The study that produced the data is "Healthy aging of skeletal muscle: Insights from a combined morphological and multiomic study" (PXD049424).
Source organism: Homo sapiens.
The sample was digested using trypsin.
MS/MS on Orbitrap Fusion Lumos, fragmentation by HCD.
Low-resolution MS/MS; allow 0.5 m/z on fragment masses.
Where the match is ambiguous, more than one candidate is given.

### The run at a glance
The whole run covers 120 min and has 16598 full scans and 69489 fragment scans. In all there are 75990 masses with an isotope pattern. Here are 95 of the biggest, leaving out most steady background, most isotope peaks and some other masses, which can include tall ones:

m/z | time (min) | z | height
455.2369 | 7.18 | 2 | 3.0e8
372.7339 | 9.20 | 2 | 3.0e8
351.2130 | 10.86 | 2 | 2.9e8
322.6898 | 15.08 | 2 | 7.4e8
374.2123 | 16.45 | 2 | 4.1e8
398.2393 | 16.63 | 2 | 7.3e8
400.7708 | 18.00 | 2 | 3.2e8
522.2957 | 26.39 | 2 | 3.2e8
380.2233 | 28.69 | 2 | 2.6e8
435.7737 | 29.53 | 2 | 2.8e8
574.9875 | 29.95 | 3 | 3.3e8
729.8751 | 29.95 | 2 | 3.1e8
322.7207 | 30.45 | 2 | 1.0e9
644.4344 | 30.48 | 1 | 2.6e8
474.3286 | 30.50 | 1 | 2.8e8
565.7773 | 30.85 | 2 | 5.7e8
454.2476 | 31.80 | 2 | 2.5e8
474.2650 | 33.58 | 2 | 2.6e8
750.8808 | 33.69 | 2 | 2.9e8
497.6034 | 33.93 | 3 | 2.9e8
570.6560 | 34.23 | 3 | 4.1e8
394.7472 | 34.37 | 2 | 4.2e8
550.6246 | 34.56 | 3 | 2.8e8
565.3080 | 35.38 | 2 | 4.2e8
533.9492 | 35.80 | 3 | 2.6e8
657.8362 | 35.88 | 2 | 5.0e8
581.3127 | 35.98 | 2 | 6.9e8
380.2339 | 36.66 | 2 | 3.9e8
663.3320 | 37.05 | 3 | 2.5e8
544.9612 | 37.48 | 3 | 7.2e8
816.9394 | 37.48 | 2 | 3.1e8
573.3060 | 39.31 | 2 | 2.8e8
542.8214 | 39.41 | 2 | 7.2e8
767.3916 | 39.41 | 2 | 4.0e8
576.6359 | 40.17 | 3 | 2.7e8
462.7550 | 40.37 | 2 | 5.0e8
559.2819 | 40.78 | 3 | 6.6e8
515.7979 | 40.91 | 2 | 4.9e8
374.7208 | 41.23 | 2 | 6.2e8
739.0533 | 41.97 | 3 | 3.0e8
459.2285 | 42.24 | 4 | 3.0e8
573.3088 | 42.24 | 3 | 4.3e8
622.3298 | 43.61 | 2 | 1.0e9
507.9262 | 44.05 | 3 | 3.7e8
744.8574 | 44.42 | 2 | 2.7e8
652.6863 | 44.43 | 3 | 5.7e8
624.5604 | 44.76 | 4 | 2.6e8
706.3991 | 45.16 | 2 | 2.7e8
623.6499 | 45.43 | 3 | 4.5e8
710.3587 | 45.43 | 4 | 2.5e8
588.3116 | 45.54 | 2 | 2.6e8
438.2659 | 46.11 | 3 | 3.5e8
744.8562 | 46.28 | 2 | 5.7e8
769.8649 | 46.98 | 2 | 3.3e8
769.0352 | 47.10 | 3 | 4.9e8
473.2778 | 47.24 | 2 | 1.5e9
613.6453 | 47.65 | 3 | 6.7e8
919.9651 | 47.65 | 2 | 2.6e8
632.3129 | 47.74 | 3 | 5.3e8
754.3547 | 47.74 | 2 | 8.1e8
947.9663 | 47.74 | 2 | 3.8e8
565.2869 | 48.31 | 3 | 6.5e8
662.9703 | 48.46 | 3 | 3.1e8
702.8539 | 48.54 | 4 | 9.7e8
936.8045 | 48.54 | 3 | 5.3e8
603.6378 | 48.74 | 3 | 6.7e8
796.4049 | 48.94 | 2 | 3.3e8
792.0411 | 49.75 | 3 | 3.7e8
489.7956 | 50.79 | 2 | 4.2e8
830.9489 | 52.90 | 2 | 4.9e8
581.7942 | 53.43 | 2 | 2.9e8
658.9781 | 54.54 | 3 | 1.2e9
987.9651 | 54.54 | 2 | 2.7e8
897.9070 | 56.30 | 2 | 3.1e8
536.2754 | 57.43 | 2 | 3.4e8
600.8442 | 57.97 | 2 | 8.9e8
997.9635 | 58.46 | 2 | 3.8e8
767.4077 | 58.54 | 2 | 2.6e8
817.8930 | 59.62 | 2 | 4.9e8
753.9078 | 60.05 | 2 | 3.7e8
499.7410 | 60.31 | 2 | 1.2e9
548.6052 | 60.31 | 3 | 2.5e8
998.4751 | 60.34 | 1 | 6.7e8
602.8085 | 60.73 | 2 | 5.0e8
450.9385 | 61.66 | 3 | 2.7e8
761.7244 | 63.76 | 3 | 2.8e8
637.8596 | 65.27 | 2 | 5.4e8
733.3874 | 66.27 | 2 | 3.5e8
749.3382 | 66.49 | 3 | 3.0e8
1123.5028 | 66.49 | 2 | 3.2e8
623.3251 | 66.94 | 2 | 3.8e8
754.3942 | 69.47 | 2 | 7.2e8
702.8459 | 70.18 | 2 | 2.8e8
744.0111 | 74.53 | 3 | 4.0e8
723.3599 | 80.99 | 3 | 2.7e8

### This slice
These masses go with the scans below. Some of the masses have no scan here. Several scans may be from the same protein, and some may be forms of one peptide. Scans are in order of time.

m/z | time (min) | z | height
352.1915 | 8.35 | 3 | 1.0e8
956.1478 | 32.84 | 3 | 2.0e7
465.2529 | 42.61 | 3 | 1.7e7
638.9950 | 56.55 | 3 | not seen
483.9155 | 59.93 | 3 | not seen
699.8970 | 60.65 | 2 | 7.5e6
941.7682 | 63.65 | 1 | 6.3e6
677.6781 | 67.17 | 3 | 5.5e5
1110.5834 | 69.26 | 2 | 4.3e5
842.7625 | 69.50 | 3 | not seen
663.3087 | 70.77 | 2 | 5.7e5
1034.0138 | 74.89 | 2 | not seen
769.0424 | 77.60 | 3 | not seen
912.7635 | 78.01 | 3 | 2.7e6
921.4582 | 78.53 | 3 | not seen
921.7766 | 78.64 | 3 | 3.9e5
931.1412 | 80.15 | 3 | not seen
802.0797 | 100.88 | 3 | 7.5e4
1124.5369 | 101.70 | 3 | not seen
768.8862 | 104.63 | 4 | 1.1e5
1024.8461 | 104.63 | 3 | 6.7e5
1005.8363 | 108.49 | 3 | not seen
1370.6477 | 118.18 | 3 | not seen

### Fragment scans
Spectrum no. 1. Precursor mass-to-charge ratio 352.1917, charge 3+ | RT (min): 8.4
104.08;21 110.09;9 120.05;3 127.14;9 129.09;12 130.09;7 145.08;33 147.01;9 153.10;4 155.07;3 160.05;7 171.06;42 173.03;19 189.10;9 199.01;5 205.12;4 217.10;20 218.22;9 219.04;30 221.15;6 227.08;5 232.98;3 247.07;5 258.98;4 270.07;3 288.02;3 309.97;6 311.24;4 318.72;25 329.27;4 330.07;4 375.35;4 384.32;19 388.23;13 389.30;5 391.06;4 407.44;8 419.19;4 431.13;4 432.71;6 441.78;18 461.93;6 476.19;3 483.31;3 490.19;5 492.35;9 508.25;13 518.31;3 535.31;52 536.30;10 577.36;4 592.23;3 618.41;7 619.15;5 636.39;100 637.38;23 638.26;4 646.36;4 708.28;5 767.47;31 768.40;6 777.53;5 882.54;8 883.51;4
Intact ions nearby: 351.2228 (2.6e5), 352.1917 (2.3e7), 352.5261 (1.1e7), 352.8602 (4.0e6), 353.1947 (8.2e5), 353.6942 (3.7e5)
Sequence: SMAFKAMLR
Assignment confidence: weak
Ions assigned:
104.08;21[imm M] 110.09;9[b_2^2] 120.05;3[imm F] 127.14;9[unassigned] 129.09;12[unassigned] 130.09;7[unassigned] 145.08;33[y_2^2] 147.01;9[unassigned] 153.10;4[unassigned] 155.07;3[unassigned] 160.05;7[unassigned] 171.06;42[unassigned] 173.03;19[unassigned] 189.10;9[unassigned] 199.01;5[unassigned] 205.12;4[unassigned] 217.10;20[unassigned] 218.22;9[unassigned] 219.04;30[b_2] 221.15;6[unassigned] 227.08;5[unassigned] 232.98;3[unassigned] 247.07;5[unassigned] 258.98;4[unassigned] 270.07;3[unassigned] 288.02;3[unassigned] 309.97;6[unassigned] 311.24;4[unassigned] 318.72;25[b_6^2] 329.27;4[unassigned] 330.07;4[unassigned] 375.35;4[unassigned] 384.32;19[b_7^2] 388.23;13[unassigned] 389.30;5[unassigned] 391.06;4[unassigned] 407.44;8[unassigned] 419.19;4[unassigned] 431.13;4[unassigned] 432.71;6[unassigned] 441.78;18[unassigned] 461.93;6[unassigned] 476.19;3[unassigned] 483.31;3[unassigned] 490.19;5[y_4] 492.35;9[unassigned] 508.25;13[unassigned] 518.31;3[unassigned] 535.31;52[unassigned] 536.30;10[unassigned] 577.36;4[unassigned] 592.23;3[unassigned] 618.41;7[unassigned] 619.15;5[unassigned] 636.39;100[b_6] 637.38;23[b_6 13C] 638.26;4[unassigned] 646.36;4[unassigned] 708.28;5[unassigned] 767.47;31[b_7] 768.40;6[b_7 13C] 777.53;5[unassigned] 882.54;8[unassigned] 883.51;4[unassigned]

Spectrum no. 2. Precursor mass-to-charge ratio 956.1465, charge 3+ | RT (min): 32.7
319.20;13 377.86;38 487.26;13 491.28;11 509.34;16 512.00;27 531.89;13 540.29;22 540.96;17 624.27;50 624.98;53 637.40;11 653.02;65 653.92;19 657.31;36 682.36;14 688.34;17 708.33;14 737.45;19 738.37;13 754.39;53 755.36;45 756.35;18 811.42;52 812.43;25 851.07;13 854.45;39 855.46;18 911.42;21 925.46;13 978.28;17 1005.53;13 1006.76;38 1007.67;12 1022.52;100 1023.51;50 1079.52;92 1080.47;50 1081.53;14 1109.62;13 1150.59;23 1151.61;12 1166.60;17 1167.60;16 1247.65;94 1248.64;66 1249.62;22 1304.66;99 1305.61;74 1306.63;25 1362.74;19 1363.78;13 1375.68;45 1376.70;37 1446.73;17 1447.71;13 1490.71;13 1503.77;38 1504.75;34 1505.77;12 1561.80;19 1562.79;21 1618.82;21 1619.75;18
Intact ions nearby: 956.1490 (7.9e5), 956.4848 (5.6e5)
Sequence: LQPLTSGSAGPAQPGSVAGAGPGPTEGFTEK
Assignment confidence: weak
Ions assigned:
319.20;13[unassigned] 377.86;38[unassigned] 487.26;13[unassigned] 491.28;11[unassigned] 509.34;16[unassigned] 512.00;27[unassigned] 531.89;13[y_10^2] 540.29;22[unassigned] 540.96;17[unassigned] 624.27;50[y_13^2] 624.98;53[unassigned] 637.40;11[unassigned] 653.02;65[unassigned] 653.92;19[unassigned] 657.31;36[unassigned] 682.36;14[unassigned] 688.34;17[unassigned] 708.33;14[unassigned] 737.45;19[unassigned] 738.37;13[unassigned] 754.39;53[unassigned] 755.36;45[unassigned] 756.35;18[unassigned] 811.42;52[y_7] 812.43;25[y_7 13C] 851.07;13[unassigned] 854.45;39[unassigned] 855.46;18[unassigned] 911.42;21[unassigned] 925.46;13[unassigned] 978.28;17[y_21^2] 1005.53;13[unassigned] 1006.76;38[y_22^2] 1007.67;12[unassigned] 1022.52;100[unassigned] 1023.51;50[unassigned] 1079.52;92[b_25^2] 1080.47;50[unassigned] 1081.53;14[unassigned] 1109.62;13[unassigned] 1150.59;23[unassigned] 1151.61;12[unassigned] 1166.60;17[unassigned] 1167.60;16[unassigned] 1247.65;94[y_13] 1248.64;66[y_13 13C] 1249.62;22[unassigned] 1304.66;99[unassigned] 1305.61;74[unassigned] 1306.63;25[unassigned] 1362.74;19[b_15] 1363.78;13[b_15 13C] 1375.68;45[unassigned] 1376.70;37[unassigned] 1446.73;17[unassigned] 1447.71;13[unassigned] 1490.71;13[unassigned] 1503.77;38[unassigned] 1504.75;34[unassigned] 1505.77;12[unassigned] 1561.80;19[y_17] 1562.79;21[y_17 13C] 1618.82;21[unassigned] 1619.75;18[unassigned]

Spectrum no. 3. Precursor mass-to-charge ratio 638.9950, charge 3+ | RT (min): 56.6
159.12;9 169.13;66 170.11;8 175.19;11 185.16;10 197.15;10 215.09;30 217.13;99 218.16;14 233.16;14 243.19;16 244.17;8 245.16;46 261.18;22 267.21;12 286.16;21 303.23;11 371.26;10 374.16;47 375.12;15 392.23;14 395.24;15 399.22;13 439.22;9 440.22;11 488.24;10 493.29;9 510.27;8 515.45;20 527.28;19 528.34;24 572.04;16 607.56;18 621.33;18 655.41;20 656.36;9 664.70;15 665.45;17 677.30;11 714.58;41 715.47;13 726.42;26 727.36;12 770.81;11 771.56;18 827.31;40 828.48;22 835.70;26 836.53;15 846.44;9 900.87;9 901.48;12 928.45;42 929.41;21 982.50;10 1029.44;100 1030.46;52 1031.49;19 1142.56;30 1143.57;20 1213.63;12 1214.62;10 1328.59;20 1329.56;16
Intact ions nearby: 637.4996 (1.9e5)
Sequence: IMEIVDAITTTAQSHQR isolated at M+1
Assignment confidence: strong
Ions assigned:
159.12;9[unassigned] 169.13;66[unassigned] 170.11;8[unassigned] 175.19;11[y_1] 185.16;10[unassigned] 197.15;10[unassigned] 215.09;30[unassigned] 217.13;99[a_2] 218.16;14[unassigned] 233.16;14[unassigned] 243.19;16[unassigned] 244.17;8[unassigned] 245.16;46[b_2] 261.18;22[unassigned] 267.21;12[unassigned] 286.16;21[y_2-17] 303.23;11[y_2] 371.26;10[unassigned] 374.16;47[b_3] 375.12;15[b_3 13C] 392.23;14[unassigned] 395.24;15[unassigned] 399.22;13[unassigned] 439.22;9[unassigned] 440.22;11[y_3] 488.24;10[unassigned] 493.29;9[unassigned] 510.27;8[y_4-17] 515.45;20[y_9^2] 527.28;19[y_4] 528.34;24[unassigned] 572.04;16[y_10^2] 607.56;18[y_11^2] 621.33;18[b_12-18^2] 655.41;20[y_5] 656.36;9[y_5 13C] 664.70;15[y_12^2] 665.45;17[unassigned] 677.30;11[unassigned] 714.58;41[y_13^2] 715.47;13[unassigned] 726.42;26[y_6] 727.36;12[y_6 13C] 770.81;11[y_14^2] 771.56;18[unassigned] 827.31;40[y_7] 828.48;22[y_7 13C] 835.70;26[y_15^2] 836.53;15[unassigned] 846.44;9[unassigned] 900.87;9[y_16^2] 901.48;12[unassigned] 928.45;42[y_8] 929.41;21[y_8 13C] 982.50;10[unassigned] 1029.44;100[y_9] 1030.46;52[y_9 13C] 1031.49;19[unassigned] 1142.56;30[y_10] 1143.57;20[y_10 13C] 1213.63;12[y_11] 1214.62;10[y_11 13C] 1328.59;20[y_12] 1329.56;16[y_12 13C]

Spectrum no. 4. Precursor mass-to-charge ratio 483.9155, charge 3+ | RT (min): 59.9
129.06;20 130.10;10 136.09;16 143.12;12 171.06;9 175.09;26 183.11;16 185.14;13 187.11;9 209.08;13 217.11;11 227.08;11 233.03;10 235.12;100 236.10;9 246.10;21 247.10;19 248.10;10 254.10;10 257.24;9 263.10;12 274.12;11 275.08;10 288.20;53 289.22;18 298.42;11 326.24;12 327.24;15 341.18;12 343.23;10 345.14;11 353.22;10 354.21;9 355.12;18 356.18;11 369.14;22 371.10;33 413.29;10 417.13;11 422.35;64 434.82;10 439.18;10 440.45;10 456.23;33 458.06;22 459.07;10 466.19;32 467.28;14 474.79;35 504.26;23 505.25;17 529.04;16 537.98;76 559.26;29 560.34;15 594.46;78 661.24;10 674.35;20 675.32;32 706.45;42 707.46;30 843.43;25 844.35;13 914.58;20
Sequence: DFIC[+57.0215]AHFTLVAR
Assignment confidence: very strong
Ions assigned:
129.06;20[unassigned] 130.10;10[unassigned] 136.09;16[unassigned] 143.12;12[unassigned] 171.06;9[unassigned] 175.09;26[y_1] 183.11;16[unassigned] 185.14;13[unassigned] 187.11;9[unassigned] 209.08;13[unassigned] 217.11;11[unassigned] 227.08;11[unassigned] 233.03;10[unassigned] 235.12;100[a_2] 236.10;9[unassigned] 246.10;21[y_2] 247.10;19[unassigned] 248.10;10[unassigned] 254.10;10[unassigned] 257.24;9[unassigned] 263.10;12[b_2] 274.12;11[unassigned] 275.08;10[unassigned] 288.20;53[unassigned] 289.22;18[unassigned] 298.42;11[unassigned] 326.24;12[unassigned] 327.24;15[unassigned] 341.18;12[unassigned] 343.23;10[unassigned] 345.14;11[y_3] 353.22;10[unassigned] 354.21;9[unassigned] 355.12;18[unassigned] 356.18;11[unassigned] 369.14;22[unassigned] 371.10;33[unassigned] 413.29;10[unassigned] 417.13;11[unassigned] 422.35;64[y_7^2] 434.82;10[unassigned] 439.18;10[unassigned] 440.45;10[unassigned] 456.23;33[unassigned] 458.06;22[y_8^2 or y_4] 459.07;10[unassigned] 466.19;32[unassigned] 467.28;14[unassigned] 474.79;35[unassigned] 504.26;23[unassigned] 505.25;17[unassigned] 529.04;16[unassigned] 537.98;76[y_9^2] 559.26;29[y_5] 560.34;15[unassigned] 594.46;78[y_10^2] 661.24;10[unassigned] 674.35;20[unassigned] 675.32;32[unassigned] 706.45;42[y_6] 707.46;30[unassigned] 843.43;25[y_7] 844.35;13[y_7 13C] 914.58;20[y_8]

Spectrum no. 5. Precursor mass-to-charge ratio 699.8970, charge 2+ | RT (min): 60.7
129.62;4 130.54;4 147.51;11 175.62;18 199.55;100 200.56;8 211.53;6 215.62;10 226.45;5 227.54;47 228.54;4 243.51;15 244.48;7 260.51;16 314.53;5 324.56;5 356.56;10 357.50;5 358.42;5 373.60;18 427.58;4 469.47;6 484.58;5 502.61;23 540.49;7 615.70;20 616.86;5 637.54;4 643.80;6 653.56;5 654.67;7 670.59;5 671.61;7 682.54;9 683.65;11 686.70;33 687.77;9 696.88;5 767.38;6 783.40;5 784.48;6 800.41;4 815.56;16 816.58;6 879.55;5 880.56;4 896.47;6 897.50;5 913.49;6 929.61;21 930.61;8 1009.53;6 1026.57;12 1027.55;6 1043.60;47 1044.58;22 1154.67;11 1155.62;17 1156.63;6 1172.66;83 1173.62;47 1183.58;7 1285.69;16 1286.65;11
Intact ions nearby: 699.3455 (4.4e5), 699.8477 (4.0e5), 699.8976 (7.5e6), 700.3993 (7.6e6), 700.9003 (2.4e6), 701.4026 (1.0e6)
Sequence: KDEPDKAIELLK
Assignment confidence: very strong
Ions assigned:
129.62;4[unassigned] 130.54;4[unassigned] 147.51;11[y_1] 175.62;18[unassigned] 199.55;100[unassigned] 200.56;8[unassigned] 211.53;6[unassigned] 215.62;10[unassigned] 226.45;5[b_2-18] 227.54;47[b_2-17] 228.54;4[unassigned] 243.51;15[y_2-17] 244.48;7[unassigned] 260.51;16[y_2] 314.53;5[unassigned] 324.56;5[unassigned] 356.56;10[b_3-17 or y_3-17] 357.50;5[unassigned] 358.42;5[unassigned] 373.60;18[y_3] 427.58;4[unassigned] 469.47;6[unassigned] 484.58;5[y_4-18] 502.61;23[y_4] 540.49;7[unassigned] 615.70;20[y_5] 616.86;5[y_5 13C] 637.54;4[unassigned] 643.80;6[unassigned] 653.56;5[unassigned] 654.67;7[unassigned] 670.59;5[unassigned] 671.61;7[unassigned] 682.54;9[unassigned] 683.65;11[unassigned] 686.70;33[y_6] 687.77;9[y_6 13C] 696.88;5[unassigned] 767.38;6[unassigned] 783.40;5[unassigned] 784.48;6[b_7] 800.41;4[unassigned] 815.56;16[unassigned] 816.58;6[unassigned] 879.55;5[unassigned] 880.56;4[unassigned] 896.47;6[unassigned] 897.50;5[unassigned] 913.49;6[unassigned] 929.61;21[y_8] 930.61;8[y_8 13C] 1009.53;6[unassigned] 1026.57;12[b_9 or y_9] 1027.55;6[unassigned] 1043.60;47[unassigned] 1044.58;22[unassigned] 1154.67;11[unassigned] 1155.62;17[unassigned] 1156.63;6[unassigned] 1172.66;83[unassigned] 1173.62;47[unassigned] 1183.58;7[unassigned] 1285.69;16[unassigned] 1286.65;11[unassigned]

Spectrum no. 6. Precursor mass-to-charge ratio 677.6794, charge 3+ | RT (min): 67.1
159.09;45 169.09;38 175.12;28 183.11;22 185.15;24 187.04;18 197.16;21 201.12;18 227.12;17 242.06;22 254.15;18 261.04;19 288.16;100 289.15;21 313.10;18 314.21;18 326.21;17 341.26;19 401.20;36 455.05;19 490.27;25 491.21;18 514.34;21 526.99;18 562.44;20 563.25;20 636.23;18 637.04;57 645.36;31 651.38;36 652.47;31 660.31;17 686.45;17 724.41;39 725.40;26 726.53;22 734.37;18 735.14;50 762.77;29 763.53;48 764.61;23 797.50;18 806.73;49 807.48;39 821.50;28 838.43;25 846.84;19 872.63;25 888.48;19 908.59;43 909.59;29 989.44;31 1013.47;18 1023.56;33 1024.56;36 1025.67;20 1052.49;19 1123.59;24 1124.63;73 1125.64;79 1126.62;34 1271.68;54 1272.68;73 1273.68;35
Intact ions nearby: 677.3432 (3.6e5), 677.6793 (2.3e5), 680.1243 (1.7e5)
Sequence: no confident match

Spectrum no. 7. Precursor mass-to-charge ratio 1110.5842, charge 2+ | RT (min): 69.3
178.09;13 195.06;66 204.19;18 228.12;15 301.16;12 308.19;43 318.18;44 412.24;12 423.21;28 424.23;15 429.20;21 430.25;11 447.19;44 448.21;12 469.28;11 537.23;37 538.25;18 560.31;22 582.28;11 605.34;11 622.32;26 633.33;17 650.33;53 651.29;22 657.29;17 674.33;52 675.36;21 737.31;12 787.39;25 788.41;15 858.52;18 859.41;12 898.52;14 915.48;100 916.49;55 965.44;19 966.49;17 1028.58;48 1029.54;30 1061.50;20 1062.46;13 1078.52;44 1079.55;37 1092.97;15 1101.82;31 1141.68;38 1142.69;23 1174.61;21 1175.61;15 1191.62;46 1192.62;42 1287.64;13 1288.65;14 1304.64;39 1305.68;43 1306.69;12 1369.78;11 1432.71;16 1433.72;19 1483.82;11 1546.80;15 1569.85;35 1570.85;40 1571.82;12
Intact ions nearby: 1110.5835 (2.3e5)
Sequence: GHLDNISNN[+0.9840]LLIGAINIENGK
Assignment confidence: moderate
Could also be: GHLDNISN[+0.9840]NLLIGAINIENGK [very weak]
Ions assigned for the leading candidate:
178.09;13[b_2-17] 195.06;66[b_2] 204.19;18[y_2] 228.12;15[unassigned] 301.16;12[y_3-17] 308.19;43[b_3] 318.18;44[y_3] 412.24;12[unassigned] 423.21;28[b_4] 424.23;15[unassigned] 429.20;21[y_4-18] 430.25;11[unassigned] 447.19;44[y_4] 448.21;12[y_4 13C] 469.28;11[unassigned] 537.23;37[b_5] 538.25;18[b_5 13C] 560.31;22[y_5] 582.28;11[unassigned] 605.34;11[unassigned] 622.32;26[a_6] 633.33;17[b_6-17] 650.33;53[b_6] 651.29;22[b_6 13C] 657.29;17[y_6-17] 674.33;52[y_6] 675.36;21[y_6 13C] 737.31;12[b_7] 787.39;25[y_7] 788.41;15[y_7 13C] 858.52;18[y_8] 859.41;12[y_8 13C] 898.52;14[y_9-17] 915.48;100[y_9] 916.49;55[y_9 13C] 965.44;19[unassigned] 966.49;17[unassigned] 1028.58;48[y_10] 1029.54;30[y_10 13C] 1061.50;20[b_10-18] 1062.46;13[unassigned] 1078.52;44[unassigned] 1079.55;37[unassigned] 1092.97;15[unassigned] 1101.82;31[p-18^2] 1141.68;38[y_11] 1142.69;23[y_11 13C] 1174.61;21[b_11-18] 1175.61;15[unassigned] 1191.62;46[unassigned] 1192.62;42[unassigned] 1287.64;13[b_12-18] 1288.65;14[b_12-17] 1304.64;39[unassigned] 1305.68;43[b_12] 1306.69;12[b_12 13C] 1369.78;11[y_13] 1432.71;16[unassigned] 1433.72;19[b_14] 1483.82;11[y_14] 1546.80;15[b_15] 1569.85;35[unassigned] 1570.85;40[y_15] 1571.82;12[y_15 13C]

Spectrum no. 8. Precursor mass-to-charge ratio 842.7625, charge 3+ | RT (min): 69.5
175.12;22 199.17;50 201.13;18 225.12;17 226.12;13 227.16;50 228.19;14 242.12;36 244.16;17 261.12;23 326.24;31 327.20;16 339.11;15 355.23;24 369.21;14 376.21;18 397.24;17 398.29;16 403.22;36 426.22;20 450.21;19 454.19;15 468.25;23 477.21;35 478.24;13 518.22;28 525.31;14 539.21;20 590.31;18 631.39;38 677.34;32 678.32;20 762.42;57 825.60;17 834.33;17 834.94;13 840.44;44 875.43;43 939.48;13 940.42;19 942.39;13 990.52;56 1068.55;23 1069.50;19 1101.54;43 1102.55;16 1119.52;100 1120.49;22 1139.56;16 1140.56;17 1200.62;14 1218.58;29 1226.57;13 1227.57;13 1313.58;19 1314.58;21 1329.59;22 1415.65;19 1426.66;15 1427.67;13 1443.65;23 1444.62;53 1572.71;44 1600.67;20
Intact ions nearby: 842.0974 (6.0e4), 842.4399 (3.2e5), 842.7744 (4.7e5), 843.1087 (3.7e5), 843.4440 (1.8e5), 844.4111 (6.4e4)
Sequence: none found

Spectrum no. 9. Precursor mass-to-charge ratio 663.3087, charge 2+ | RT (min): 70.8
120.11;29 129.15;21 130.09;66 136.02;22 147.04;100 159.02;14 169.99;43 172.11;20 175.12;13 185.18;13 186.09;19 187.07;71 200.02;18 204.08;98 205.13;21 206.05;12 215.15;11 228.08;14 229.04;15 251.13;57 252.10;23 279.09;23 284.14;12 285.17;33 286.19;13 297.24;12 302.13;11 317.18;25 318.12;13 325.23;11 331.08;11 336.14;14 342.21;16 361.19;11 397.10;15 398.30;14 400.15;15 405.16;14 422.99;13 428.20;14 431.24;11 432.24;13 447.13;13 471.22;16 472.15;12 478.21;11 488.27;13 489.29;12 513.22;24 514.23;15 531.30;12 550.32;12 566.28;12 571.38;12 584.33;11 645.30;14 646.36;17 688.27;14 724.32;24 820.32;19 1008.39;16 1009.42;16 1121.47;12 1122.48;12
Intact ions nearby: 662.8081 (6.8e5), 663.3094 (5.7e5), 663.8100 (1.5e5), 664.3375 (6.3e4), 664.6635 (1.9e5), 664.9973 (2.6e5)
Sequence: MFGSSVDLGN[+0.9840]LGQ
Assignment confidence: moderate
Could also be: MFGSSVDLGNLGQ isolated at M+1 [very weak]
Ions assigned for the leading candidate:
120.11;29[imm F] 129.15;21[y_1-18] 130.09;66[unassigned] 136.02;22[unassigned] 147.04;100[y_1] 159.02;14[unassigned] 169.99;43[unassigned] 172.11;20[unassigned] 175.12;13[unassigned] 185.18;13[unassigned] 186.09;19[y_2-18] 187.07;71[y_2-17] 200.02;18[unassigned] 204.08;98[y_2] 205.13;21[unassigned] 206.05;12[unassigned] 215.15;11[unassigned] 228.08;14[unassigned] 229.04;15[unassigned] 251.13;57[a_2] 252.10;23[unassigned] 279.09;23[b_2] 284.14;12[unassigned] 285.17;33[unassigned] 286.19;13[unassigned] 297.24;12[unassigned] 302.13;11[unassigned] 317.18;25[y_3] 318.12;13[unassigned] 325.23;11[unassigned] 331.08;11[unassigned] 336.14;14[b_3] 342.21;16[unassigned] 361.19;11[unassigned] 397.10;15[unassigned] 398.30;14[unassigned] 400.15;15[unassigned] 405.16;14[b_4-18] 422.99;13[unassigned] 428.20;14[unassigned] 431.24;11[unassigned] 432.24;13[y_4] 447.13;13[unassigned] 471.22;16[y_5-18] 472.15;12[unassigned] 478.21;11[unassigned] 488.27;13[unassigned] 489.29;12[unassigned] 513.22;24[unassigned] 514.23;15[unassigned] 531.30;12[unassigned] 550.32;12[unassigned] 566.28;12[unassigned] 571.38;12[unassigned] 584.33;11[unassigned] 645.30;14[unassigned] 646.36;17[unassigned] 688.27;14[unassigned] 724.32;24[b_7] 820.32;19[unassigned] 1008.39;16[unassigned] 1009.42;16[unassigned] 1121.47;12[unassigned] 1122.48;12[unassigned]

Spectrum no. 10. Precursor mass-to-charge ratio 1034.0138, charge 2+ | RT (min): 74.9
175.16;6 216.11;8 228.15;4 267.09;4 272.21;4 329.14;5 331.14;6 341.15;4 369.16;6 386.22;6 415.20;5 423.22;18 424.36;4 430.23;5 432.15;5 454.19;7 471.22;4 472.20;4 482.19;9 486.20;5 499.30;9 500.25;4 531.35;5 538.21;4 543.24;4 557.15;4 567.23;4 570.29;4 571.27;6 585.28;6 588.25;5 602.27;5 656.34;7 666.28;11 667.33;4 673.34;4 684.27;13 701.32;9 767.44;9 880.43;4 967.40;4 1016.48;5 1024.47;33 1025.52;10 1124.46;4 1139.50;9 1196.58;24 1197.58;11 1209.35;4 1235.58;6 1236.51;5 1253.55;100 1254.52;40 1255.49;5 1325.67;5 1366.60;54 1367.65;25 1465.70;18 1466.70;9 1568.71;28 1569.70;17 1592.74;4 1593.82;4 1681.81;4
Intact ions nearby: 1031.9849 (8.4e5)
Sequence: GITNLCVIGGDGSLTGADTFR
Assignment confidence: very strong
Ions assigned:
175.16;6[y_1] 216.11;8[unassigned] 228.15;4[unassigned] 267.09;4[unassigned] 272.21;4[b_3] 329.14;5[unassigned] 331.14;6[unassigned] 341.15;4[unassigned] 369.16;6[b_4-17] 386.22;6[b_4] 415.20;5[unassigned] 423.22;18[y_3] 424.36;4[y_3 13C] 430.23;5[unassigned] 432.15;5[unassigned] 454.19;7[unassigned] 471.22;4[a_5] 472.20;4[unassigned] 482.19;9[b_5-17] 486.20;5[unassigned] 499.30;9[b_5] 500.25;4[unassigned] 531.35;5[unassigned] 538.21;4[y_4] 543.24;4[unassigned] 557.15;4[unassigned] 567.23;4[unassigned] 570.29;4[y_11^2] 571.27;6[unassigned] 585.28;6[b_6-17] 588.25;5[unassigned] 602.27;5[b_6] 656.34;7[unassigned] 666.28;11[y_6] 667.33;4[y_6 13C] 673.34;4[a_7] 684.27;13[b_7-17] 701.32;9[b_7] 767.44;9[y_7] 880.43;4[y_8] 967.40;4[y_9] 1016.48;5[unassigned] 1024.47;33[y_10] 1025.52;10[unassigned] 1124.46;4[unassigned] 1139.50;9[y_11] 1196.58;24[y_12] 1197.58;11[y_12 13C] 1209.35;4[unassigned] 1235.58;6[y_13-18] 1236.51;5[unassigned] 1253.55;100[y_13] 1254.52;40[y_13 13C] 1255.49;5[unassigned] 1325.67;5[unassigned] 1366.60;54[y_14] 1367.65;25[y_14 13C] 1465.70;18[y_15] 1466.70;9[y_15 13C] 1568.71;28[y_16] 1569.70;17[y_16 13C] 1592.74;4[unassigned] 1593.82;4[unassigned] 1681.81;4[y_17]

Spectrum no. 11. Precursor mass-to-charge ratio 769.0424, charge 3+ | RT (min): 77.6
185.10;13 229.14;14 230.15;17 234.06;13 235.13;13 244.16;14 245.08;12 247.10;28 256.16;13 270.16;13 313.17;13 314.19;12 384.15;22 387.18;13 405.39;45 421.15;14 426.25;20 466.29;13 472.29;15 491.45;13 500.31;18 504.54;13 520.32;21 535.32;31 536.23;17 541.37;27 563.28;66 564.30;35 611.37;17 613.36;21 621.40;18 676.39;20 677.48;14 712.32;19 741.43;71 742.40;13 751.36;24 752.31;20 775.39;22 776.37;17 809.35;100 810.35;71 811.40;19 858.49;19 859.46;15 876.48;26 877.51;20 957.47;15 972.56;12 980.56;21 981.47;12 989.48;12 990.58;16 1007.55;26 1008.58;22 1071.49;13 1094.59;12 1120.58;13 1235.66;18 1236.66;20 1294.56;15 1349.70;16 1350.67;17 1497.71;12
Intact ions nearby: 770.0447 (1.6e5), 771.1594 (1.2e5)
Sequence: no confident match

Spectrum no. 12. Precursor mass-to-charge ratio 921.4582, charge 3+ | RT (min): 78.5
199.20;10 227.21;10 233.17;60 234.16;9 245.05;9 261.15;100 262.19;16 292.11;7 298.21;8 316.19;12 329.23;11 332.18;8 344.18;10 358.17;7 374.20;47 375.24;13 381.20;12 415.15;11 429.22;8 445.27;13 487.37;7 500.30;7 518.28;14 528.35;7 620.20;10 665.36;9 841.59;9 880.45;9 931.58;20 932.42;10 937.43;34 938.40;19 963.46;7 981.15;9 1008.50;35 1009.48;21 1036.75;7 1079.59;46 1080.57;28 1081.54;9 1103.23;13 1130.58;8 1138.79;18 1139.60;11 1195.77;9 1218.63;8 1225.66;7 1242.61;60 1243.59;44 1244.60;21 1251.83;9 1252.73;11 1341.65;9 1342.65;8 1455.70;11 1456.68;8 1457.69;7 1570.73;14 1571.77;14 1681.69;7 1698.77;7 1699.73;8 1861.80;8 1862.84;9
Sequence: LFLLADEVYQDNVYAAGSQFHSFK
Assignment confidence: very strong
Ions assigned:
199.20;10[unassigned] 227.21;10[unassigned] 233.17;60[a_2] 234.16;9[unassigned] 245.05;9[unassigned] 261.15;100[b_2] 262.19;16[unassigned] 292.11;7[unassigned] 298.21;8[unassigned] 316.19;12[unassigned] 329.23;11[unassigned] 332.18;8[unassigned] 344.18;10[unassigned] 358.17;7[unassigned] 374.20;47[b_3] 375.24;13[b_3 13C] 381.20;12[y_3] 415.15;11[unassigned] 429.22;8[unassigned] 445.27;13[unassigned] 487.37;7[b_4] 500.30;7[y_4-18] 518.28;14[y_4] 528.35;7[unassigned] 620.20;10[unassigned] 665.36;9[y_5] 841.59;9[unassigned] 880.45;9[y_7] 931.58;20[y_16^2] 932.42;10[unassigned] 937.43;34[y_8] 938.40;19[y_8 13C] 963.46;7[unassigned] 981.15;9[y_17^2] 1008.50;35[y_9] 1009.48;21[y_9 13C] 1036.75;7[unassigned] 1079.59;46[y_10] 1080.57;28[y_10 13C] 1081.54;9[unassigned] 1103.23;13[y_19^2] 1130.58;8[unassigned] 1138.79;18[y_20^2] 1139.60;11[unassigned] 1195.77;9[unassigned] 1218.63;8[unassigned] 1225.66;7[y_11-17] 1242.61;60[y_11] 1243.59;44[y_11 13C] 1244.60;21[unassigned] 1251.83;9[y_22^2] 1252.73;11[unassigned] 1341.65;9[y_12] 1342.65;8[y_12 13C] 1455.70;11[y_13] 1456.68;8[y_13 13C] 1457.69;7[unassigned] 1570.73;14[y_14] 1571.77;14[y_14 13C] 1681.69;7[y_15-17] 1698.77;7[y_15] 1699.73;8[y_15 13C] 1861.80;8[y_16] 1862.84;9[y_16 13C]

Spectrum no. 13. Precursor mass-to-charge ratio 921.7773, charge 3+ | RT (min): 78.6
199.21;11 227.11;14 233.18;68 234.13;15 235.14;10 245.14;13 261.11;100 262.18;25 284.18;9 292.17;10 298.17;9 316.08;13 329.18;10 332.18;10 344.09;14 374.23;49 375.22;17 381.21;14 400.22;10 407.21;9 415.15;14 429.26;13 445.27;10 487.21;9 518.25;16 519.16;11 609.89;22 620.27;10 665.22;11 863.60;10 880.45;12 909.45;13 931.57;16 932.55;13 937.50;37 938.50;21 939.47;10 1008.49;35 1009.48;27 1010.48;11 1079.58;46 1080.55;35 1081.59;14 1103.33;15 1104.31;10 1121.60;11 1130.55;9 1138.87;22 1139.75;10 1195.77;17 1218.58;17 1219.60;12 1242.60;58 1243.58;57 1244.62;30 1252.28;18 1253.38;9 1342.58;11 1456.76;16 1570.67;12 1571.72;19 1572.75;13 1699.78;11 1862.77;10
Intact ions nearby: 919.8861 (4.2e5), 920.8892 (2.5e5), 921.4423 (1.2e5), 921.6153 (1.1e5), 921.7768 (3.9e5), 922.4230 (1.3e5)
Against scan 12, this peptide measures about 0.96 Da heavier. Recurring here: that scan's y_7, y_8, y_9, y_10, y_11, y_19^2, y_20^2 and y_22^2.
Sequence: LFLLADEVYQDN[+0.9840]VYAAGSQFHSFK
Assignment confidence: moderate
Could also be: LFLLADEVYQ[+0.9840]DNVYAAGSQFHSFK [very weak]; LFLLADEVYQDNVYAAGSQ[+0.9840]FHSFK [very weak]
Ions assigned for the leading candidate:
199.21;11[unassigned] 227.11;14[unassigned] 233.18;68[a_2] 234.13;15[unassigned] 235.14;10[unassigned] 245.14;13[unassigned] 261.11;100[b_2] 262.18;25[unassigned] 284.18;9[unassigned] 292.17;10[unassigned] 298.17;9[unassigned] 316.08;13[unassigned] 329.18;10[unassigned] 332.18;10[unassigned] 344.09;14[unassigned] 374.23;49[b_3] 375.22;17[b_3 13C] 381.21;14[y_3] 400.22;10[unassigned] 407.21;9[unassigned] 415.15;14[unassigned] 429.26;13[unassigned] 445.27;10[unassigned] 487.21;9[b_4] 518.25;16[y_4] 519.16;11[unassigned] 609.89;22[unassigned] 620.27;10[unassigned] 665.22;11[y_5] 863.60;10[unassigned] 880.45;12[y_7] 909.45;13[unassigned] 931.57;16[unassigned] 932.55;13[unassigned] 937.50;37[y_8] 938.50;21[y_8 13C] 939.47;10[unassigned] 1008.49;35[y_9] 1009.48;27[y_9 13C] 1010.48;11[unassigned] 1079.58;46[y_10] 1080.55;35[y_10 13C] 1081.59;14[unassigned] 1103.33;15[y_19^2] 1104.31;10[unassigned] 1121.60;11[unassigned] 1130.55;9[unassigned] 1138.87;22[y_20^2] 1139.75;10[unassigned] 1195.77;17[y_21^2] 1218.58;17[unassigned] 1219.60;12[unassigned] 1242.60;58[y_11] 1243.58;57[y_11 13C] 1244.62;30[unassigned] 1252.28;18[y_22^2] 1253.38;9[unassigned] 1342.58;11[unassigned] 1456.76;16[y_13] 1570.67;12[unassigned] 1571.72;19[y_14] 1572.75;13[y_14 13C] 1699.78;11[y_15] 1862.77;10[y_16]

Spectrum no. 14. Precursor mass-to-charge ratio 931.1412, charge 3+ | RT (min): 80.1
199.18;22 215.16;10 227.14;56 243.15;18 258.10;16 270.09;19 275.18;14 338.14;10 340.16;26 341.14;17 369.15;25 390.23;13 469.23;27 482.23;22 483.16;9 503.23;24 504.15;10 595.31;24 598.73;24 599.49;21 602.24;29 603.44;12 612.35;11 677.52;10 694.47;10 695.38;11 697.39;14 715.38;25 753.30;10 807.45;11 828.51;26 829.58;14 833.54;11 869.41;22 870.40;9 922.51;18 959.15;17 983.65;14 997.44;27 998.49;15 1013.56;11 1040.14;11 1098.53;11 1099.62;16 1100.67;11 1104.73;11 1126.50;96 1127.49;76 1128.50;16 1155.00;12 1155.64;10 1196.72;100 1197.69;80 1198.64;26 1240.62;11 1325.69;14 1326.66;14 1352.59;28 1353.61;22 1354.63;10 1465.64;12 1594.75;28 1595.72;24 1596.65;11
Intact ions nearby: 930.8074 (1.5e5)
Sequence: ILFHGEGDQEPELEPGDVIIVLDQK isolated at M+1
Assignment confidence: weak
Could also be: ILFHGEGDQ[+0.9840]EPELEPGDVIIVLDQK [very weak]
Ions assigned for the leading candidate:
199.18;22[a_2] 215.16;10[unassigned] 227.14;56[b_2] 243.15;18[unassigned] 258.10;16[y_2-17] 270.09;19[unassigned] 275.18;14[y_2] 338.14;10[unassigned] 340.16;26[unassigned] 341.14;17[unassigned] 369.15;25[unassigned] 390.23;13[y_3] 469.23;27[unassigned] 482.23;22[unassigned] 483.16;9[unassigned] 503.23;24[y_4] 504.15;10[y_4 13C] 595.31;24[unassigned] 598.73;24[unassigned] 599.49;21[unassigned] 602.24;29[y_5] 603.44;12[unassigned] 612.35;11[b_11^2] 677.52;10[unassigned] 694.47;10[unassigned] 695.38;11[unassigned] 697.39;14[b_6] 715.38;25[y_6] 753.30;10[unassigned] 807.45;11[unassigned] 828.51;26[y_7] 829.58;14[y_7 13C] 833.54;11[unassigned] 869.41;22[b_8] 870.40;9[b_8 13C] 922.51;18[unassigned] 959.15;17[unassigned] 983.65;14[unassigned] 997.44;27[b_9] 998.49;15[b_9 13C] 1013.56;11[unassigned] 1040.14;11[unassigned] 1098.53;11[a_10] 1099.62;16[y_10] 1100.67;11[y_10 13C] 1104.73;11[unassigned] 1126.50;96[b_10] 1127.49;76[b_10 13C] 1128.50;16[unassigned] 1155.00;12[unassigned] 1155.64;10[unassigned] 1196.72;100[y_11] 1197.69;80[y_11 13C] 1198.64;26[unassigned] 1240.62;11[unassigned] 1325.69;14[y_12] 1326.66;14[y_12 13C] 1352.59;28[b_12] 1353.61;22[b_12 13C] 1354.63;10[unassigned] 1465.64;12[b_13] 1594.75;28[b_14] 1595.72;24[b_14 13C] 1596.65;11[unassigned]

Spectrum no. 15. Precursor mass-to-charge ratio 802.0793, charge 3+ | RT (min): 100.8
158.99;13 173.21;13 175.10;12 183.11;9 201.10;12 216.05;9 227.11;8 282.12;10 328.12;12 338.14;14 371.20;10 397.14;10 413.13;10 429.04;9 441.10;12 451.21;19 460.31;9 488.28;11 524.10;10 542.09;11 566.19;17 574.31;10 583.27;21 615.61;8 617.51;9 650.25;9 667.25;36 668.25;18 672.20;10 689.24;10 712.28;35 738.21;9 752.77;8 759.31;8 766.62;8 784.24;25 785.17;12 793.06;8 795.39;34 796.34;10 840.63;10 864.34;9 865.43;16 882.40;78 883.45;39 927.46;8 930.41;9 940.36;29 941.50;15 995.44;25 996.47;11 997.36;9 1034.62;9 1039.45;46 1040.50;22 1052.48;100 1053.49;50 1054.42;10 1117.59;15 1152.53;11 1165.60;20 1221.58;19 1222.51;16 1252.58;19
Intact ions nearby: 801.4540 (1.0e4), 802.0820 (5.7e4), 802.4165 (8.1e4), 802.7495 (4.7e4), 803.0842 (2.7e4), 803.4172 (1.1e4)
Sequence: LGPEWEPMVLSLGLSQTDIYR
Assignment confidence: very strong
Ions assigned:
158.99;13[imm W] 173.21;13[unassigned] 175.10;12[y_1] 183.11;9[unassigned] 201.10;12[unassigned] 216.05;9[unassigned] 227.11;8[unassigned] 282.12;10[unassigned] 328.12;12[unassigned] 338.14;14[y_2] 371.20;10[unassigned] 397.14;10[b_4] 413.13;10[unassigned] 429.04;9[unassigned] 441.10;12[unassigned] 451.21;19[y_3] 460.31;9[unassigned] 488.28;11[unassigned] 524.10;10[unassigned] 542.09;11[unassigned] 566.19;17[y_4] 574.31;10[unassigned] 583.27;21[b_5 or y_10^2] 615.61;8[unassigned] 617.51;9[unassigned] 650.25;9[y_5-17] 667.25;36[y_5] 668.25;18[y_5 13C] 672.20;10[unassigned] 689.24;10[unassigned] 712.28;35[b_6] 738.21;9[unassigned] 752.77;8[unassigned] 759.31;8[unassigned] 766.62;8[unassigned] 784.24;25[unassigned] 785.17;12[unassigned] 793.06;8[unassigned] 795.39;34[y_6] 796.34;10[y_6 13C] 840.63;10[unassigned] 864.34;9[y_7-18] 865.43;16[unassigned] 882.40;78[y_7] 883.45;39[y_7 13C] 927.46;8[unassigned] 930.41;9[unassigned] 940.36;29[b_8] 941.50;15[b_8 13C] 995.44;25[y_8] 996.47;11[y_8 13C] 997.36;9[unassigned] 1034.62;9[unassigned] 1039.45;46[b_9] 1040.50;22[b_9 13C] 1052.48;100[y_9] 1053.49;50[y_9 13C] 1054.42;10[unassigned] 1117.59;15[y_19^2] 1152.53;11[b_10] 1165.60;20[y_10] 1221.58;19[b_11-18] 1222.51;16[b_11-18 13C] 1252.58;19[y_11]

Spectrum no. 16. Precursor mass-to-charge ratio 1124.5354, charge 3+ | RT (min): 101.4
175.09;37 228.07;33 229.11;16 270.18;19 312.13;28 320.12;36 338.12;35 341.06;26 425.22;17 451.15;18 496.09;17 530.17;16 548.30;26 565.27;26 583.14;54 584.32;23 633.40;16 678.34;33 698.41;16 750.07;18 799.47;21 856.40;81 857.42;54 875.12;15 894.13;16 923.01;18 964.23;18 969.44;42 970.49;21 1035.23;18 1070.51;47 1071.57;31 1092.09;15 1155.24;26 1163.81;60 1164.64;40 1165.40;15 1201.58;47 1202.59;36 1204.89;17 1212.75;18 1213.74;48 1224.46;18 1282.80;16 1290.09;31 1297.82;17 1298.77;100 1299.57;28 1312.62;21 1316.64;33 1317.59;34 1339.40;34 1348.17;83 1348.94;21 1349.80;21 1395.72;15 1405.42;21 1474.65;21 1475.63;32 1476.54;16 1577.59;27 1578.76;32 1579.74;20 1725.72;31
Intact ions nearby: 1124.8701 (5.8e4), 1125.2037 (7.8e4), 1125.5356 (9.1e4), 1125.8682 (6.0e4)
Sequence: SSYLNIVGLVGSIDNDFCGTDMTIGTDSALHR
Assignment confidence: very strong
Ions assigned:
175.09;37[y_1 or b_2] 228.07;33[unassigned] 229.11;16[unassigned] 270.18;19[unassigned] 312.13;28[y_2] 320.12;36[b_3-18] 338.12;35[b_3] 341.06;26[unassigned] 425.22;17[y_3] 451.15;18[b_4] 496.09;17[unassigned] 530.17;16[unassigned] 548.30;26[b_5-17] 565.27;26[b_5] 583.14;54[y_5] 584.32;23[y_5 13C] 633.40;16[unassigned] 678.34;33[b_6] 698.41;16[y_6] 750.07;18[unassigned] 799.47;21[y_7] 856.40;81[y_8] 857.42;54[y_8 13C] 875.12;15[unassigned] 894.13;16[unassigned] 923.01;18[unassigned] 964.23;18[unassigned] 969.44;42[y_9] 970.49;21[y_9 13C] 1035.23;18[y_19^2] 1070.51;47[y_10] 1071.57;31[y_10 13C] 1092.09;15[unassigned] 1155.24;26[unassigned] 1163.81;60[y_22^2] 1164.64;40[unassigned] 1165.40;15[unassigned] 1201.58;47[y_11] 1202.59;36[y_11 13C] 1204.89;17[unassigned] 1212.75;18[unassigned] 1213.74;48[unassigned] 1224.46;18[unassigned] 1282.80;16[unassigned] 1290.09;31[unassigned] 1297.82;17[unassigned] 1298.77;100[unassigned] 1299.57;28[unassigned] 1312.62;21[unassigned] 1316.64;33[y_12] 1317.59;34[y_12 13C] 1339.40;34[unassigned] 1348.17;83[unassigned] 1348.94;21[unassigned] 1349.80;21[unassigned] 1395.72;15[unassigned] 1405.42;21[unassigned] 1474.65;21[y_14] 1475.63;32[unassigned] 1476.54;16[unassigned] 1577.59;27[y_15] 1578.76;32[y_15 13C] 1579.74;20[unassigned] 1725.72;31[unassigned]

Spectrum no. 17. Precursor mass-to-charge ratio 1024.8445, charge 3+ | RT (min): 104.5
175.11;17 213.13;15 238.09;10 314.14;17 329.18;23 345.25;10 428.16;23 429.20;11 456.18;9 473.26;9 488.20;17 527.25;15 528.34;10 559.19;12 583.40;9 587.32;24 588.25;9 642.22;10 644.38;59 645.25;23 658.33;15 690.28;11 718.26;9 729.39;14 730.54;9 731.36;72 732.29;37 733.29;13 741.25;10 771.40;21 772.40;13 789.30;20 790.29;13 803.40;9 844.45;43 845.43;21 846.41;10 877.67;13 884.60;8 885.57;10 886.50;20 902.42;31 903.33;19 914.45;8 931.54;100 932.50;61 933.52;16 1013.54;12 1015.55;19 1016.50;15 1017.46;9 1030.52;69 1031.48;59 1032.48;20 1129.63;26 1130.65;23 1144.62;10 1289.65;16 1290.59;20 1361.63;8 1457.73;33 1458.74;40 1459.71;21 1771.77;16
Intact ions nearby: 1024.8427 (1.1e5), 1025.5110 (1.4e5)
Sequence: MGVEAVMALLEGTPDTPAC[+57.0215]VVSLSGNQAVR
Assignment confidence: very strong
Ions assigned:
175.11;17[y_1] 213.13;15[unassigned] 238.09;10[unassigned] 314.14;17[unassigned] 329.18;23[unassigned] 345.25;10[y_3] 428.16;23[unassigned] 429.20;11[unassigned] 456.18;9[y_4-17] 473.26;9[y_4] 488.20;17[b_5] 527.25;15[unassigned] 528.34;10[unassigned] 559.19;12[unassigned] 583.40;9[unassigned] 587.32;24[y_5 or b_6] 588.25;9[unassigned] 642.22;10[unassigned] 644.38;59[y_6] 645.25;23[y_6 13C] 658.33;15[unassigned] 690.28;11[a_7] 718.26;9[b_7] 729.39;14[y_14^2] 730.54;9[unassigned] 731.36;72[y_7] 732.29;37[y_7 13C] 733.29;13[unassigned] 741.25;10[unassigned] 771.40;21[unassigned] 772.40;13[unassigned] 789.30;20[b_8] 790.29;13[b_8 13C] 803.40;9[unassigned] 844.45;43[y_8] 845.43;21[y_8 13C] 846.41;10[unassigned] 877.67;13[unassigned] 884.60;8[unassigned] 885.57;10[unassigned] 886.50;20[unassigned] 902.42;31[b_9] 903.33;19[b_9 13C] 914.45;8[y_9-17] 931.54;100[y_9] 932.50;61[y_9 13C] 933.52;16[unassigned] 1013.54;12[unassigned] 1015.55;19[b_10] 1016.50;15[b_10 13C] 1017.46;9[unassigned] 1030.52;69[y_10] 1031.48;59[unassigned] 1032.48;20[unassigned] 1129.63;26[y_11] 1130.65;23[y_11 13C] 1144.62;10[b_11] 1289.65;16[y_12] 1290.59;20[unassigned] 1361.63;8[unassigned] 1457.73;33[y_14] 1458.74;40[unassigned] 1459.71;21[unassigned] 1771.77;16[unassigned]

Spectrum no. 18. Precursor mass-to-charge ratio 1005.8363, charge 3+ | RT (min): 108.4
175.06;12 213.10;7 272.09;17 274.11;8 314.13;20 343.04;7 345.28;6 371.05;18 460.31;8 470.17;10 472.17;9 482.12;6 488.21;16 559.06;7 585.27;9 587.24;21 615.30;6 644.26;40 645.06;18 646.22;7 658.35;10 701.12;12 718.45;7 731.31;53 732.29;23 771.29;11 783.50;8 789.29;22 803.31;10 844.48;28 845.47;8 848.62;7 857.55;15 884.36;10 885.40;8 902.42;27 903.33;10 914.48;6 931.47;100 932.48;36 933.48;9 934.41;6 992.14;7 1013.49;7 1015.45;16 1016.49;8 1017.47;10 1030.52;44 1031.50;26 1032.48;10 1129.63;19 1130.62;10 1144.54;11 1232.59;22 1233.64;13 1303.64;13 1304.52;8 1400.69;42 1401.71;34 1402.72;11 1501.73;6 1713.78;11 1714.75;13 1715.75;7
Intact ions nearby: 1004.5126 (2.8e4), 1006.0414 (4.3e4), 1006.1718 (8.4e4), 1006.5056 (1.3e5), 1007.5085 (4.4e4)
Against scan 17, the neutral mass is about 57.02 Da lighter. Shared peaks include that scan's y_1, y_3, y_6, y_7, y_8, y_9, y_10 and y_11. Shifted by that mass, divided by the ion's charge: that scan's y_12 to 1232.59, y_14 to 1400.69, y_14^2 to 701.12.
Sequence: MGVEAVMALLEGTPDTPACVVSLSGNQAVR
Assignment confidence: very strong
Ions assigned:
175.06;12[y_1] 213.10;7[unassigned] 272.09;17[unassigned] 274.11;8[y_2] 314.13;20[unassigned] 343.04;7[unassigned] 345.28;6[y_3] 371.05;18[unassigned] 460.31;8[unassigned] 470.17;10[b_5-18] 472.17;9[unassigned] 482.12;6[unassigned] 488.21;16[b_5] 559.06;7[unassigned] 585.27;9[unassigned] 587.24;21[y_5 or b_6] 615.30;6[unassigned] 644.26;40[y_6] 645.06;18[unassigned] 646.22;7[unassigned] 658.35;10[unassigned] 701.12;12[y_14^2] 718.45;7[b_7] 731.31;53[y_7] 732.29;23[y_7 13C] 771.29;11[b_8-18] 783.50;8[unassigned] 789.29;22[b_8] 803.31;10[unassigned] 844.48;28[y_8] 845.47;8[y_8 13C] 848.62;7[unassigned] 857.55;15[y_17^2] 884.36;10[b_9-18] 885.40;8[unassigned] 902.42;27[b_9] 903.33;10[b_9 13C] 914.48;6[y_9-17] 931.47;100[y_9] 932.48;36[y_9 13C] 933.48;9[unassigned] 934.41;6[unassigned] 992.14;7[y_20-18^2] 1013.49;7[y_10-17] 1015.45;16[b_10] 1016.49;8[b_10 13C] 1017.47;10[unassigned] 1030.52;44[y_10] 1031.50;26[y_10 13C] 1032.48;10[unassigned] 1129.63;19[y_11] 1130.62;10[y_11 13C] 1144.54;11[b_11] 1232.59;22[y_12] 1233.64;13[y_12 13C] 1303.64;13[y_13] 1304.52;8[y_13 13C] 1400.69;42[y_14] 1401.71;34[y_14 13C] 1402.72;11[unassigned] 1501.73;6[y_15] 1713.78;11[y_17] 1714.75;13[y_17 13C] 1715.75;7[unassigned]

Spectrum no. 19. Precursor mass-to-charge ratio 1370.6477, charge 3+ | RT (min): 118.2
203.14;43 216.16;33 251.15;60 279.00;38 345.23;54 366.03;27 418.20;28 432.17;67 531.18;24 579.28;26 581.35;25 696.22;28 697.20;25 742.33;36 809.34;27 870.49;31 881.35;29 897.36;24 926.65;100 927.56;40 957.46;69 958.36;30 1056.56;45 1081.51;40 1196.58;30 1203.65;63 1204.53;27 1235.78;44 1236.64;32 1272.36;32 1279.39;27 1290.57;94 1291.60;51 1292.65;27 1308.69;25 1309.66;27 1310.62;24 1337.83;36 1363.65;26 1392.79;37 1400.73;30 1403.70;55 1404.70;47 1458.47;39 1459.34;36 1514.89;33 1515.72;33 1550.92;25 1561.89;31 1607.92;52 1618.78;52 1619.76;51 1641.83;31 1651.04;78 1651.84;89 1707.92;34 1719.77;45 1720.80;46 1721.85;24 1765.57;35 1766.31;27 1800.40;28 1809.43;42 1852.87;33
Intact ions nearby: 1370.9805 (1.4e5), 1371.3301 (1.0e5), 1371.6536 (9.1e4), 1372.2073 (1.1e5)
Sequence: FMSQSDISNAIDQ[+0.9840]MAHIGQTTLTGSALSFVSQYFSPTK
Assignment confidence: very weak
Could also be: FMSQSDISNAIDQMAHIGQ[+0.9840]TTLTGSALSFVSQYFSPTK [very weak]; FMSQSDISN[+0.9840]AIDQMAHIGQTTLTGSALSFVSQYFSPTK [very weak]; FMSQSDISNAIDQMAHIGQTTLTGSALSFVSQYFSPTK isolated at M+1 [very weak]
Ions assigned for the leading candidate:
203.14;43[unassigned] 216.16;33[unassigned] 251.15;60[a_2] 279.00;38[b_2] 345.23;54[y_3] 366.03;27[b_3] 418.20;28[unassigned] 432.17;67[y_4] 531.18;24[unassigned] 579.28;26[y_5] 581.35;25[b_5] 696.22;28[b_6] 697.20;25[unassigned] 742.33;36[y_6] 809.34;27[b_7] 870.49;31[y_7] 881.35;29[unassigned] 897.36;24[unassigned] 926.65;100[unassigned] 927.56;40[unassigned] 957.46;69[y_8] 958.36;30[y_8 13C] 1056.56;45[y_9] 1081.51;40[b_10] 1196.58;30[unassigned] 1203.65;63[y_10] 1204.53;27[y_10 13C] 1235.78;44[y_23^2] 1236.64;32[unassigned] 1272.36;32[unassigned] 1279.39;27[unassigned] 1290.57;94[y_11] 1291.60;51[y_11 13C] 1292.65;27[unassigned] 1308.69;25[unassigned] 1309.66;27[b_12 or b_25-18^2] 1310.62;24[unassigned] 1337.83;36[unassigned] 1363.65;26[unassigned] 1392.79;37[unassigned] 1400.73;30[unassigned] 1403.70;55[y_12] 1404.70;47[y_12 13C] 1458.47;39[y_27^2] 1459.34;36[unassigned] 1514.89;33[unassigned] 1515.72;33[unassigned] 1550.92;25[y_29^2] 1561.89;31[y_14] 1607.92;52[y_30^2] 1618.78;52[y_15] 1619.76;51[y_15 13C] 1641.83;31[unassigned] 1651.04;78[y_31^2] 1651.84;89[unassigned] 1707.92;34[y_32^2] 1719.77;45[y_16] 1720.80;46[y_16 13C] 1721.85;24[unassigned] 1765.57;35[y_33^2] 1766.31;27[b_33^2] 1800.40;28[unassigned] 1809.43;42[unassigned] 1852.87;33[unassigned]

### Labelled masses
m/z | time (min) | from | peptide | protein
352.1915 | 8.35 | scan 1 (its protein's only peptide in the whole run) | SMAFKAMLR (only a guess) | ABCB4, if the peptide is right (rests on one peptide)
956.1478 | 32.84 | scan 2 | LQPLTSGSAGPAQPGSVAGAGPGPTEGFTEK (uncertain) | ZSWIM8, if the peptide is right
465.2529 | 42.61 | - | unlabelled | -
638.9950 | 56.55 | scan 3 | IMEIVDAITTTAQSHQR isolated at M+1 | PFKM
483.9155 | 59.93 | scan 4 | DFIC[+57.0215]AHFTLVAR | KLHL40
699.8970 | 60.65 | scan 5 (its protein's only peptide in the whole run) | KDEPDKAIELLK | IFIT2 (rests on one peptide)
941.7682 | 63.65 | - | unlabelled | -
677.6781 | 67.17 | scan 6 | unlabelled | -
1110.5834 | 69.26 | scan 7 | GHLDNISNN[+0.9840]LLIGAINIENGK (site uncertain) | ACO2
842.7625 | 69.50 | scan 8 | unlabelled | -
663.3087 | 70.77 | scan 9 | MFGSSVDLGN[+0.9840]LGQ (uncertain) | PRKAR2A
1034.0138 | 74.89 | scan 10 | GITNLCVIGGDGSLTGADTFR | PFKM
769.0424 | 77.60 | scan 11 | unlabelled | -
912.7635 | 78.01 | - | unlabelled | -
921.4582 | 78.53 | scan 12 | LFLLADEVYQDNVYAAGSQFHSFK | GPT
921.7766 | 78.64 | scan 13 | LFLLADEVYQDN[+0.9840]VYAAGSQFHSFK (site uncertain) | GPT
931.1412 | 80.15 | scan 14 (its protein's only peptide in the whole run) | ILFHGEGDQEPELEPGDVIIVLDQK isolated at M+1 (uncertain) | DNAJA4, if the peptide is right (rests on one peptide)
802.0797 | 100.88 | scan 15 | LGPEWEPMVLSLGLSQTDIYR | CRADD
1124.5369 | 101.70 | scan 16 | SSYLNIVGLVGSIDNDFCGTDMTIGTDSALHR | PFKM
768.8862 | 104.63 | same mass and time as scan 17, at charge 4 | MGVEAVMALLEGTPDTPAC[+57.0215]VVSLSGNQAVR | PFKM
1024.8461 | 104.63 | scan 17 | MGVEAVMALLEGTPDTPAC[+57.0215]VVSLSGNQAVR | PFKM
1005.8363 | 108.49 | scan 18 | MGVEAVMALLEGTPDTPACVVSLSGNQAVR | PFKM
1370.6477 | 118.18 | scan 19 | FMSQSDISNAIDQ[+0.9840]MAHIGQTTLTGSALSFVSQYFSPTK (modification uncertain) | COL6A6

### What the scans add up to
- Scans 3, 10, 16, 17 and 18: 4 peptides of ATP-dependent 6-phosphofructokinase, muscle type (PFKM, P08237). These scans cover residues 109-129, 153-201 and 316-345 of its 780 residues.